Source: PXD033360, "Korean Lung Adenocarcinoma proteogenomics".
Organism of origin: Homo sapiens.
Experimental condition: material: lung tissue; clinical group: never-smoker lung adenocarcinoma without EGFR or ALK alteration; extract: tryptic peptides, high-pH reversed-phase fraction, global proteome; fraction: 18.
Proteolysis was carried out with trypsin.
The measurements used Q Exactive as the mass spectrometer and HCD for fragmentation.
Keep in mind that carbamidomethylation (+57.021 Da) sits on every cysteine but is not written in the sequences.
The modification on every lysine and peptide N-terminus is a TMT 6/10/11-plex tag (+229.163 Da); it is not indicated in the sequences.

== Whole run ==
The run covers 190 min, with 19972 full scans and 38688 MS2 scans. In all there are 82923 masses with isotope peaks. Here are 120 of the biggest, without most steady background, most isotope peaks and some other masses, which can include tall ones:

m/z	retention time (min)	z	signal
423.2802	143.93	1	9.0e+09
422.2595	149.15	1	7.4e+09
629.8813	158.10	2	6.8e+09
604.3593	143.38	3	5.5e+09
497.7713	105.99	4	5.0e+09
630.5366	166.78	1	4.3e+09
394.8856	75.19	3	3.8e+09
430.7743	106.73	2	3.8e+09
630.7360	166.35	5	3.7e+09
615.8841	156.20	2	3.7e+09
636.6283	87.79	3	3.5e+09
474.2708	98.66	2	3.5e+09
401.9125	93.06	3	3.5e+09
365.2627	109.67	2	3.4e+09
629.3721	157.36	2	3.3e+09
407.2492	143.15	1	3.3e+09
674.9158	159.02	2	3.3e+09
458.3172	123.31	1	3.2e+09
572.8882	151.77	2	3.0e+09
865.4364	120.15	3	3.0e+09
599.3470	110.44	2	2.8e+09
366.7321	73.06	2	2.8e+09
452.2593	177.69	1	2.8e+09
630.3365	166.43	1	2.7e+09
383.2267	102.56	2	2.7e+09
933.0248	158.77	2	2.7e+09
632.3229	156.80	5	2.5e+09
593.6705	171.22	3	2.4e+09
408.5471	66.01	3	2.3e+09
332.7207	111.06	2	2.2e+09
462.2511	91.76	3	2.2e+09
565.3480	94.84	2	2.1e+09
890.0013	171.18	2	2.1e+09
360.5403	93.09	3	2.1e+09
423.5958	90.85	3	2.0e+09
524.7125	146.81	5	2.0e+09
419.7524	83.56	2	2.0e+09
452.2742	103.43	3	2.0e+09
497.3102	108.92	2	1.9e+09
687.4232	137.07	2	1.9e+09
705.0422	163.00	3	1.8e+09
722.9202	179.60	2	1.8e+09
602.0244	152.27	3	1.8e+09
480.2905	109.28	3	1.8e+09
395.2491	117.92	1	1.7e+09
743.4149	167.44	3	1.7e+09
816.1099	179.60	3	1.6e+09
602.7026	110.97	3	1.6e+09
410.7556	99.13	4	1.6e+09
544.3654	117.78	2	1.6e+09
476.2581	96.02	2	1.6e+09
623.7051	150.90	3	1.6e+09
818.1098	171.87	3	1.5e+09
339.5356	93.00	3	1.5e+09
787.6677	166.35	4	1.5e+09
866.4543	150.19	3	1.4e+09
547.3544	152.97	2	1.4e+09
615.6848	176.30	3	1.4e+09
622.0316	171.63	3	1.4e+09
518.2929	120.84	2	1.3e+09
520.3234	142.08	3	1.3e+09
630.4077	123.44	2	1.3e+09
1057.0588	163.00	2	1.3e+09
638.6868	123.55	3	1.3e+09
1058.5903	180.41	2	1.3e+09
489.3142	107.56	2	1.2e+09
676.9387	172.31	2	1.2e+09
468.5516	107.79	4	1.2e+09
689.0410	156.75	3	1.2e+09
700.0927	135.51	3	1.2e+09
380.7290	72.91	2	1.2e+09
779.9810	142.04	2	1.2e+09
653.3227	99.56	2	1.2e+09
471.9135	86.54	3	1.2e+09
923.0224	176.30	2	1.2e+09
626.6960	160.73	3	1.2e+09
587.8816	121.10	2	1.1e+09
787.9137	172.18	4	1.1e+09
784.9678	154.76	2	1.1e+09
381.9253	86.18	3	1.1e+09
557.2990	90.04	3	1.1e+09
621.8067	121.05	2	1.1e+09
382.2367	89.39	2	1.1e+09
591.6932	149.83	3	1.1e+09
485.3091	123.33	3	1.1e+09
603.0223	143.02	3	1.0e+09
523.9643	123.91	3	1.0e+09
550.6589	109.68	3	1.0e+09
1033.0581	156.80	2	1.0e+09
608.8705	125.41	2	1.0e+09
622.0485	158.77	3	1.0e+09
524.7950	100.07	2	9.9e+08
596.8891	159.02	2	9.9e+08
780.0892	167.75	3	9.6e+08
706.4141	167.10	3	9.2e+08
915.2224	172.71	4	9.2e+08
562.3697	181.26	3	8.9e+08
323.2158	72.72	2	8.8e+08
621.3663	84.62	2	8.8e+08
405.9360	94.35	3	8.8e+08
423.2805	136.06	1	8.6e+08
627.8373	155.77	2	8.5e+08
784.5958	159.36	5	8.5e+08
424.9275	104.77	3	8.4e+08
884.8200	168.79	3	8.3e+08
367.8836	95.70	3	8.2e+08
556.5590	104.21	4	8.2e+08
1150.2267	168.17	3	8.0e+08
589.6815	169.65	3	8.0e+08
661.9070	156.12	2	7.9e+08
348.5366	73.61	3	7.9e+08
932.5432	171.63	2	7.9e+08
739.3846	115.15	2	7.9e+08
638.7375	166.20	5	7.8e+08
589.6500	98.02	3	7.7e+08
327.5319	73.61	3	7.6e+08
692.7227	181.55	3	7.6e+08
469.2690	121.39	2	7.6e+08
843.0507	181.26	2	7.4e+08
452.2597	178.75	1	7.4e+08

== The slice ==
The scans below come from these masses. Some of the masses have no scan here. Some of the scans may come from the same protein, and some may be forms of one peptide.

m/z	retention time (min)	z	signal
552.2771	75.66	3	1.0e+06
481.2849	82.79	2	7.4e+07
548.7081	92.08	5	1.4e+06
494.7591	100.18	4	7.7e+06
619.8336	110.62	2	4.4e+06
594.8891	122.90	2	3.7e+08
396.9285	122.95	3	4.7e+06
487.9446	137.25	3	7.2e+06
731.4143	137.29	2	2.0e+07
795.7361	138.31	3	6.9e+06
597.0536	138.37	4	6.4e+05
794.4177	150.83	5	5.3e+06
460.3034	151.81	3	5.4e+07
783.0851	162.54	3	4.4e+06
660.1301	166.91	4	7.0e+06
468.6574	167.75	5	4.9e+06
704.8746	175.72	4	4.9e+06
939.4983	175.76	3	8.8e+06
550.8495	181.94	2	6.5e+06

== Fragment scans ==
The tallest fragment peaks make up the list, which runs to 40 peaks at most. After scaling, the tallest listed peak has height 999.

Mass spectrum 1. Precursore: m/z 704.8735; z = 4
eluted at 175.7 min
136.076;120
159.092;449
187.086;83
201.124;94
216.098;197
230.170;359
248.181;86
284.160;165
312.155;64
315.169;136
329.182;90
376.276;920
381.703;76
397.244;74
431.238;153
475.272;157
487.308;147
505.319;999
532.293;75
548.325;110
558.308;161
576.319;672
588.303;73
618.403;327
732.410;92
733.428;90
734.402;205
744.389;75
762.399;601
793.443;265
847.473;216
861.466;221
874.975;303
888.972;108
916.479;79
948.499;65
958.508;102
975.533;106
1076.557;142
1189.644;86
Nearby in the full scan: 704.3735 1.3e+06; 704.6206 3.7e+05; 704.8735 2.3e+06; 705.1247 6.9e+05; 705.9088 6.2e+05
Annotated peaks: {"y1": 376.28, "y2": 505.32, "y3": 618.40, "y4": 733.43, "y6": 847.47, "y7": 975.53, "b3": 475.27, "b4": 576.32, "b5": 762.40, "b6": 861.47, "b7": 948.50, "b8": 1076.56, "b9": 1189.64, "y2-H2O": 487.31, "y7-NH3": 958.51, "b4-H2O": 558.31, "b5-H2O": 744.39, "a4": 548.33, "a5": 734.40, "int(SQ)": 216.10, "int(SQI)": 329.18, "imm. Y": 136.08, "imm. W": 159.09, "whole tag": 230.17}
Potential peptides: {"SGTTWVSQILDM[Oxidation]IYQGGDLEK as its M+1 isotope": "confident"}

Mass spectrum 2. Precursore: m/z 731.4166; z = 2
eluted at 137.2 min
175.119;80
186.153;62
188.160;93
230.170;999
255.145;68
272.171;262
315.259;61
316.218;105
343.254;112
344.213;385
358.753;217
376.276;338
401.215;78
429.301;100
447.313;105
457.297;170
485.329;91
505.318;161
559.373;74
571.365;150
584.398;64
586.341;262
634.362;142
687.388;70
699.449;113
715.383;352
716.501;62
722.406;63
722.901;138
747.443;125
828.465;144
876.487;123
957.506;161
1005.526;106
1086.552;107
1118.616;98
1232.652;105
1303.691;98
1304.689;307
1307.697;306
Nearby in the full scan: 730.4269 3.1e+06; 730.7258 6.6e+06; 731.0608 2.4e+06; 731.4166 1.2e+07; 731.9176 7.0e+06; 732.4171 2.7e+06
Annotated peaks: {"y1": 376.28, "y2": 505.32, "y3": 634.36, "y4": 747.44, "y5": 876.49, "y6": 1005.53, "y7": 1118.62, "b1": 344.21, "b2": 457.30, "b3": 586.34, "b4": 715.38, "b5": 828.47, "b6": 957.51, "b7": 1086.55, "a1": 316.22, "a2": 429.30, "a4": 687.39, "parent-H2O^2+": 722.41, "parent-NH3^2+": 722.90, "whole tag": 230.17}
Potential peptides: {"NLEELEEK": "confident"}

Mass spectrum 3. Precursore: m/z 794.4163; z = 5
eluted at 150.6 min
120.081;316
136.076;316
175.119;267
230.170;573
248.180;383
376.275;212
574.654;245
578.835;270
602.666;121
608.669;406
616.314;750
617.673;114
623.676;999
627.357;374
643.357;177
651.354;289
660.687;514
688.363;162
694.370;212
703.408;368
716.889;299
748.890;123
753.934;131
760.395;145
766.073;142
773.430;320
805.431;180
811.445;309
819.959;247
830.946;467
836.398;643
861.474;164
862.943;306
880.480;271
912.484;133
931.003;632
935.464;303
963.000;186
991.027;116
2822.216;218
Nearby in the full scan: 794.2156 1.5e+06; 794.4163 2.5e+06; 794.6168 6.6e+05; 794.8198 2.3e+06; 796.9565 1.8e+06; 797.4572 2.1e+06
Annotated peaks: {"y1": 175.12, "y11^2+": 748.89, "y12^2+": 805.43, "y13^2+": 862.94, "y14^2+": 912.48, "y15^2+": 963.00, "b4": 616.31, "b6": 836.40, "b7": 935.46, "b9^2+": 703.41, "b10^2+": 753.93, "b11^2+": 811.45, "y6-CH4SO": 627.36, "y11-CH4SO^2+": 716.89, "y12-CH4SO^2+": 773.43, "y13-CH4SO^2+": 830.95, "y14-CH4SO^2+": 880.48, "y15-CH4SO^2+": 931.00, "imm. F": 120.08, "imm. Y": 136.08, "whole tag": 230.17}
Potential peptides: {"AAEDYGVIKTDM[Oxidation]FQTVDLFEGKDM[Oxidation]AAVQR": "fairly confident"}

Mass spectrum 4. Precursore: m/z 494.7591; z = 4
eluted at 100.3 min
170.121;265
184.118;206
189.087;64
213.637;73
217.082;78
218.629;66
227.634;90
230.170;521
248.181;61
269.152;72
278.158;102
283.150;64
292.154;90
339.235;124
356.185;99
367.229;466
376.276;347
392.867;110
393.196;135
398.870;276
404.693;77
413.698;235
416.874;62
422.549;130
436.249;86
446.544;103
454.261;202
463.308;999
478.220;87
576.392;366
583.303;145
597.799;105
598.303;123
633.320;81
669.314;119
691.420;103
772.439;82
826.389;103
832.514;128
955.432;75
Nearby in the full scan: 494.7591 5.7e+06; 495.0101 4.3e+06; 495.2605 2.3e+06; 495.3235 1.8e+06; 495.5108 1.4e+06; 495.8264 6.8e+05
Annotated peaks: {"y1": 376.28, "y2": 463.31, "y3": 576.39, "y4": 691.42, "b1": 367.23, "b1^2+": 184.12, "b2": 454.26, "b2^2+": 227.63, "b3": 583.30, "b3^2+": 292.15, "b4^2+": 356.19, "b2-H2O": 436.25, "b2-H2O^2+": 218.63, "b3-H2O^2+": 283.15, "b5-NH3^2+": 404.69, "a1": 339.24, "int(SE-CO)": 189.09, "int(SE)": 217.08, "whole tag": 230.17}
Potential peptides: {"HSEQNELM[Oxidation]ADISK": "confident"}

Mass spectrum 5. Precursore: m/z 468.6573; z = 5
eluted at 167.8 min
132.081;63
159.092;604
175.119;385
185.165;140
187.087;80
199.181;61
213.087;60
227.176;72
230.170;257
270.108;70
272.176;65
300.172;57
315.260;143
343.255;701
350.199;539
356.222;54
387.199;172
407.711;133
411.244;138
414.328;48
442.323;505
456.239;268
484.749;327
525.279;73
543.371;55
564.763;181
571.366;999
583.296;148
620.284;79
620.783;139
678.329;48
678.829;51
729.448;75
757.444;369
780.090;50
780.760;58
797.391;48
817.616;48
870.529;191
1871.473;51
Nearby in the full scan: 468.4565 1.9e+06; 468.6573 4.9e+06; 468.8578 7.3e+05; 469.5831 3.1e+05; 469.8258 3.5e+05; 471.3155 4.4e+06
Annotated peaks: {"y1": 175.12, "y3": 387.20, "y6^2+": 350.20, "y7^2+": 407.71, "y8^2+": 456.24, "y9^2+": 484.75, "y10^2+": 564.76, "y12^2+": 678.33, "b1": 343.26, "b2": 442.32, "b3": 571.37, "b4": 757.44, "b5": 870.53, "y5-NH3": 583.30, "y7-NH3": 797.39, "y11-NH3^2+": 620.28, "a1": 315.26, "a2": 414.33, "a3": 543.37, "a4": 729.45, "parent^3+": 780.09, "int(II-CO)": 199.18, "int(PD)": 213.09, "int(II)": 227.18, "int(GPD)": 270.11, "int(WI-CO)": 272.18, "int(WI)": 300.17, "int(PDVGR)": 525.28, "imm. W": 159.09, "whole tag": 230.17, "y11-NH3^2+ isotope": 620.78, "y12^2+ isotope": 678.83}
Potential peptides: {"LVEWIIVQCGPDVGRPDR as its M+1 isotope": "confident"}

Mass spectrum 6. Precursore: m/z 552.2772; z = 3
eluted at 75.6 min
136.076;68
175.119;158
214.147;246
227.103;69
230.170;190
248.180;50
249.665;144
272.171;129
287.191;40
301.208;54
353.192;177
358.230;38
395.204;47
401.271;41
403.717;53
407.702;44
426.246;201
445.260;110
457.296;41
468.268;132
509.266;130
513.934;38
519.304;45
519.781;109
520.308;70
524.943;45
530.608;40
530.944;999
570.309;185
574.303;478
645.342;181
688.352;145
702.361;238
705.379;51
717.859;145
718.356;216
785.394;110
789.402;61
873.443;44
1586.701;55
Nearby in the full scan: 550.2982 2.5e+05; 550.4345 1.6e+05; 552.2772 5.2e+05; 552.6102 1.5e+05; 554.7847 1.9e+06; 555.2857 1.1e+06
Annotated peaks: {"y1": 175.12, "y2": 272.17, "y6": 705.38, "y6^2+": 353.19, "y7^2+": 403.72, "b1": 287.19, "b2": 358.23, "b3": 445.26, "b4": 574.30, "b5": 645.34, "b6": 702.36, "y4-NH3": 468.27, "y6-NH3": 688.35, "y7-NH3": 789.40, "y7-NH3^2+": 395.20, "b7-CH4SO": 785.39, "parent-CH4SO^3+": 530.94, "imm. Y": 136.08, "whole tag": 230.17}
Potential peptides: {"GASQ[Deamidated]AGM[Oxidation]TGYGRPR": "confident"}

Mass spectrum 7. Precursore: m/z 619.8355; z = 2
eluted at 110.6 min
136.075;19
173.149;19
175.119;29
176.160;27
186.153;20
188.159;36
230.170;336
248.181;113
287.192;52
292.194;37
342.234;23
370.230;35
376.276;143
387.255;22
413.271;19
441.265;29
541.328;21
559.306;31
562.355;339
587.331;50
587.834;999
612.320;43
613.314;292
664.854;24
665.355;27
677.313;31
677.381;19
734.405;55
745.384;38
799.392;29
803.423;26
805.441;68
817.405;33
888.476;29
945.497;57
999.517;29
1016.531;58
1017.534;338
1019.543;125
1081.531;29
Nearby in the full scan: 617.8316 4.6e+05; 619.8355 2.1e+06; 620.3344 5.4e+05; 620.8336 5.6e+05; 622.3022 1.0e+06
Annotated peaks: {"y1": 376.28, "y2": 562.36, "y3": 677.38, "y4": 734.41, "y5": 805.44, "b1": 287.19, "b5": 677.31, "y6-CH4SO": 888.48, "b2-CH4SO": 370.23, "b3-CH4SO": 441.27, "b5-CH4SO": 613.31, "b6-CH4SO": 799.39, "parent-CH4SO^2+": 587.83, "whole tag": 230.17}
Potential peptides: {"GM[Oxidation]AGDWK": "confident"}

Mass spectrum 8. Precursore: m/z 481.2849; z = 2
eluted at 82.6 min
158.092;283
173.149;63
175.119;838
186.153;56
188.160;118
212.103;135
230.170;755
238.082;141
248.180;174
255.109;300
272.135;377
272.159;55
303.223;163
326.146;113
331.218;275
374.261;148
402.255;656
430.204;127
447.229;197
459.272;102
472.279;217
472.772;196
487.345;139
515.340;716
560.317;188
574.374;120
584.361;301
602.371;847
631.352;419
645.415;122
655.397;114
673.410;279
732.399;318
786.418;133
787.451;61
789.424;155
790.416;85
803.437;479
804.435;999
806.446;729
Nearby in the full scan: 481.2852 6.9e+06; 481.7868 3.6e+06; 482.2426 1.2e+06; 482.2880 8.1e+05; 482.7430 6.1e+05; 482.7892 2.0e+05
Annotated peaks: {"y1": 175.12, "y4": 447.23, "y5": 560.32, "y6": 631.35, "b1": 331.22, "b2": 402.26, "b3": 515.34, "b4": 602.37, "b5": 673.41, "b6": 787.45, "y1-NH3": 158.09, "y2-NH3": 272.14, "y4-NH3": 430.20, "b4-H2O": 584.36, "b5-H2O": 655.40, "a1": 303.22, "a2": 374.26, "a3": 487.35, "a4": 574.37, "a5": 645.42, "parent-H2O^2+": 472.28, "parent-NH3^2+": 472.77, "int(ALS)": 272.16, "whole tag": 230.17}
Potential peptides: {"TALSANR": "confident"}

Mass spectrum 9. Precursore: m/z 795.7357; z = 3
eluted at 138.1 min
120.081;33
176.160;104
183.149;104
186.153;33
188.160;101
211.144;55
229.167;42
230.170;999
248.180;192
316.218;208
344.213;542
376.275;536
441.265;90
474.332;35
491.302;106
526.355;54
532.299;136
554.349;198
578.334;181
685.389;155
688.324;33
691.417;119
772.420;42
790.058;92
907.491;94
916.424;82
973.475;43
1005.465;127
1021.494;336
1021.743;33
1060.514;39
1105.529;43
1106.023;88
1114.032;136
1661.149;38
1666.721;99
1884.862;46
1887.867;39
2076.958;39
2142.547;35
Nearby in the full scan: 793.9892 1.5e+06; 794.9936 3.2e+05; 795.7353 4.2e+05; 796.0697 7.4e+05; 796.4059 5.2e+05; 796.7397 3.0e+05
Annotated peaks: {"y1": 376.28, "y2": 491.30, "y3": 578.33, "y4": 691.42, "y6": 907.49, "y7^2+": 532.30, "y13^2+": 916.42, "y15^2+": 1021.49, "b1": 344.21, "b2": 441.27, "b3": 554.35, "b4": 685.39, "b5": 772.42, "b7": 1060.51, "b15^2+": 1005.47, "a1": 316.22, "a3": 526.36, "parent-NH3^3+": 790.06, "int(PI-CO)": 183.15, "int(PI)": 211.14, "imm. F": 120.08, "whole tag": 230.17}
Potential peptides: {"NPIMSQCFDRSELSDK": "confident"}

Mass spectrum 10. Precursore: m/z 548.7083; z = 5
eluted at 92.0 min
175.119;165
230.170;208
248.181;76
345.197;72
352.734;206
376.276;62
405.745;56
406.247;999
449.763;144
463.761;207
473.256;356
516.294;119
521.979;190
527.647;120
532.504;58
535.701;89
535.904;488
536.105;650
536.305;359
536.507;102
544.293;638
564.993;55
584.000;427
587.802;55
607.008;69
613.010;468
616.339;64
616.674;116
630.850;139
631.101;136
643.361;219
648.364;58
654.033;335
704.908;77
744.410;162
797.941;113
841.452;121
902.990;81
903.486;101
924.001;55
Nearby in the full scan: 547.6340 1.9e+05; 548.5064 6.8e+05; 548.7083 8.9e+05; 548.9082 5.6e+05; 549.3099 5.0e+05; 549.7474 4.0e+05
Annotated peaks: {"y1": 175.12, "y4^2+": 352.73, "y11^3+": 521.98, "y12^3+": 564.99, "y13^3+": 584.00, "y14^3+": 613.01, "b1": 345.20, "b2": 473.26, "b3": 544.29, "b4": 643.36, "b6": 903.49, "a3": 516.29, "parent-CH4SO^5+": 535.90, "whole tag": 230.17, "parent-CH4SO^5+ isotope": 536.11, "parent-CH4SO^5+ 2nd isotope": 536.31, "parent-CH4SO^5+ 3rd isotope": 536.51}
Potential peptides: {"DQAVM[Oxidation]ISGESGAGKTEATKR": "fairly confident"}

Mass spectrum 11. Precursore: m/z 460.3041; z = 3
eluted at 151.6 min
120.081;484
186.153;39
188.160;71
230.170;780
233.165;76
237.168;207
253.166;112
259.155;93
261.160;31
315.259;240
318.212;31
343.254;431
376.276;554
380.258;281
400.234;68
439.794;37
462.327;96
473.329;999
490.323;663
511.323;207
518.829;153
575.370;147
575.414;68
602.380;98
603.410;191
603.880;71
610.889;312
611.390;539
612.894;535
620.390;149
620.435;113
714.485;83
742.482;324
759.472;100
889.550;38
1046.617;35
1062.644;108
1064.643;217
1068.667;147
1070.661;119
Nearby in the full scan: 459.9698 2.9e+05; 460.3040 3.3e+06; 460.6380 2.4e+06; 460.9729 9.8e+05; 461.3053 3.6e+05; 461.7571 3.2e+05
Annotated peaks: {"y1": 376.28, "y2": 473.33, "y2^2+": 237.17, "y6^2+": 518.83, "b1": 343.25, "b2": 490.32, "b3": 603.41, "b4^2+": 380.26, "y4-NH3": 759.47, "b4-NH3": 742.48, "b5-NH3": 889.55, "a1": 315.26, "a2": 462.33, "a3": 575.41, "int(FI-CO)": 233.17, "int(FI)": 261.16, "imm. F": 120.08, "whole tag": 230.17}
Potential peptides: {"IFIRFPK": "confident"}

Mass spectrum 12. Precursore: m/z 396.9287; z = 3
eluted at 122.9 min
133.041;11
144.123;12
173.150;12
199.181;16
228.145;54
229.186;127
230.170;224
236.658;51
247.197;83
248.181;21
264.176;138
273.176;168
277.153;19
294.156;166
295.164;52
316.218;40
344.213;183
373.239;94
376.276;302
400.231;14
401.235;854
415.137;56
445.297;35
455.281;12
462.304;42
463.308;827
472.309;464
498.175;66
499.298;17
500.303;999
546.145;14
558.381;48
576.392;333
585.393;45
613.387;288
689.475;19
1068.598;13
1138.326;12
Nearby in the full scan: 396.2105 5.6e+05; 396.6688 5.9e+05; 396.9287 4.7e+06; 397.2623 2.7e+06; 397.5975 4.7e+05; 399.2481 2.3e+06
Annotated peaks: {"y1": 376.28, "y2": 463.31, "y3": 576.39, "y4": 689.48, "b1": 344.21, "b2": 401.24, "b3": 500.30, "b4": 613.39, "y2-H2O": 445.30, "y3-H2O": 558.38, "a1": 316.22, "a2": 373.24, "a3": 472.31, "a4": 585.39, "whole tag": 230.17}
Potential peptides: {"NGVILSK": "confident"}

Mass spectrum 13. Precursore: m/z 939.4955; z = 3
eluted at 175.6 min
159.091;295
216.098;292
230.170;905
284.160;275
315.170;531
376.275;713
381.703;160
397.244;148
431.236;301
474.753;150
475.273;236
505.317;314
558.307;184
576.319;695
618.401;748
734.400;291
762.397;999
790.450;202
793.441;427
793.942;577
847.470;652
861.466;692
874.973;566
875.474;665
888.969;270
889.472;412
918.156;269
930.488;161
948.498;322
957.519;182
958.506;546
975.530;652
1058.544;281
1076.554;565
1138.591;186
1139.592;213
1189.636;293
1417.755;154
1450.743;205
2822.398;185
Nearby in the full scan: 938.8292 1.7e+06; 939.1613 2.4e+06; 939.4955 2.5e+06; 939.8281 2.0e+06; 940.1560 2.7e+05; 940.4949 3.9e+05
Annotated peaks: {"y1": 376.28, "y2": 505.32, "y3": 618.40, "y5": 790.45, "y6": 847.47, "y7": 975.53, "y8": 1138.59, "b3": 475.27, "b4": 576.32, "b5": 762.40, "b6": 861.47, "b7": 948.50, "b8": 1076.55, "b9": 1189.64, "b11": 1417.76, "y7-H2O": 957.52, "y7-NH3": 958.51, "b4-H2O": 558.31, "b7-H2O": 930.49, "b8-H2O": 1058.54, "a5": 734.40, "int(SQ)": 216.10, "imm. W": 159.09, "whole tag": 230.17, "y8 isotope": 1139.59}
Potential peptides: {"SGTTWVSQILDM[Oxidation]IYQGGDLEK as its M+1 isotope": "confident"}

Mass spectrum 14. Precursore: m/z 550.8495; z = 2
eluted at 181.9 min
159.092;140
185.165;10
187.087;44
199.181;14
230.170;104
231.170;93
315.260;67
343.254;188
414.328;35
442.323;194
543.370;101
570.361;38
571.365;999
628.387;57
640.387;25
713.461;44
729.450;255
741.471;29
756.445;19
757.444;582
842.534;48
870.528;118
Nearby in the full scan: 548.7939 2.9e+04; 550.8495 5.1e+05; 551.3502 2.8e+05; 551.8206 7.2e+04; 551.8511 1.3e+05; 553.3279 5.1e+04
Annotated peaks: {"y2": 231.17, "b1": 343.25, "b2": 442.32, "b3": 571.37, "b4": 757.44, "b5": 870.53, "a1": 315.26, "a2": 414.33, "a3": 543.37, "a4": 729.45, "a5": 842.53, "imm. W": 159.09, "whole tag": 230.17}
Potential peptides: {"LVEWIIV": "fairly confident"}

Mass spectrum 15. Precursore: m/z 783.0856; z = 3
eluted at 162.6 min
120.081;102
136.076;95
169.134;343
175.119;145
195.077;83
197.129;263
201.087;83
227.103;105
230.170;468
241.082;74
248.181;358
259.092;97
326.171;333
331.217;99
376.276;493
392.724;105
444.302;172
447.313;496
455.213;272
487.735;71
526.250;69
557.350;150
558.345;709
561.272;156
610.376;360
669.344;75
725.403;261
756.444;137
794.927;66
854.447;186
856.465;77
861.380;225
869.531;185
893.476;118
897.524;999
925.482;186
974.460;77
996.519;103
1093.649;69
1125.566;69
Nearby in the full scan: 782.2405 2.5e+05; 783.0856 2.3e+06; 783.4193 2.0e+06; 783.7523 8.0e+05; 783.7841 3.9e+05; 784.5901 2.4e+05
Annotated peaks: {"y1": 376.28, "y2": 447.31, "y3": 610.38, "y4": 725.40, "y5": 854.45, "y6": 925.48, "y7": 996.52, "y8": 1125.57, "b1": 331.22, "b2": 444.30, "b3": 558.35, "b6": 897.52, "b8": 1093.65, "a6": 869.53, "int(PV-CO)": 169.13, "int(PV)": 197.13, "int(EA)": 201.09, "int(PE)": 227.10, "int(EE-H2O)": 241.08, "int(EE)": 259.09, "int(PVE)": 326.17, "int(PVEE)": 455.21, "int(PVEEA)": 526.25, "imm. Y": 136.08, "whole tag": 230.17}
Potential peptides: {"TINPELPVEEAAEDYAK": "confident"}

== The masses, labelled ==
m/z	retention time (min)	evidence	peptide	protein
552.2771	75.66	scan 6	GASQ[Deamidated]AGM[Oxidation]TGYGRPR	TAGLN
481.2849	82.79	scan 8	TALSANR	MYO1C
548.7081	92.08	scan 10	DQAVM[Oxidation]ISGESGAGKTEATKR	MYO1C
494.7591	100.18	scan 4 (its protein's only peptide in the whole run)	HSEQNELM[Oxidation]ADISK	CTAGE1 (rests on one peptide)
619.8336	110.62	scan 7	GM[Oxidation]AGDWK	SULT1A1 (or a close relative)
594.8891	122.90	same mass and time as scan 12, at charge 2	NGVILSK	TAGLN
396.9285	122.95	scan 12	NGVILSK	TAGLN
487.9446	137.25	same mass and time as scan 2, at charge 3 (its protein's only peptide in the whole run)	NLEELEEK	G3BP2 (rests on one peptide)
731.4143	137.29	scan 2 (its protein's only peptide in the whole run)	NLEELEEK	G3BP2 (rests on one peptide)
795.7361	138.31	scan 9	NPIMSQCFDRSELSDK	MYO1C
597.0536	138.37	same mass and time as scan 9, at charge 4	NPIMSQCFDRSELSDK	MYO1C
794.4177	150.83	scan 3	AAEDYGVIKTDM[Oxidation]FQTVDLFEGKDM[Oxidation]AAVQR	TAGLN
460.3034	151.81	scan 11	IFIRFPK	MYO1C
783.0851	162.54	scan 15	TINPELPVEEAAEDYAK	PGLS
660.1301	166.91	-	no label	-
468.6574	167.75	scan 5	LVEWIIVQCGPDVGRPDR as its M+1 isotope	TAGLN
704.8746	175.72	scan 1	SGTTWVSQILDM[Oxidation]IYQGGDLEK as its M+1 isotope	SULT1A1 (or a close relative)
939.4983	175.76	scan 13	SGTTWVSQILDM[Oxidation]IYQGGDLEK as its M+1 isotope	SULT1A1 (or a close relative)
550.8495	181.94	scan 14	LVEWIIV	TAGLN

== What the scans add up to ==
- Scans 1, 7 and 13: 2 peptides of Sulfotransferase 1A1 (SULT1A1, P50225). These scans cover residues 49-69 and 259-265 of its 295 residues. Each could also come from a close relative.
- Scans 3, 5, 6, 12 and 14: 5 peptides of Transgelin (TAGLN, Q01995). These scans cover residues 30-47, 58-64, 100-128 and 184-197 of its 201 residues.
- Scans 8, 9, 10 and 11: 4 peptides of Unconventional myosin-Ic (MYO1C, O00159). These scans cover residues 133-152, 579-594, 715-721 and 1006-1012 of its 1063 residues.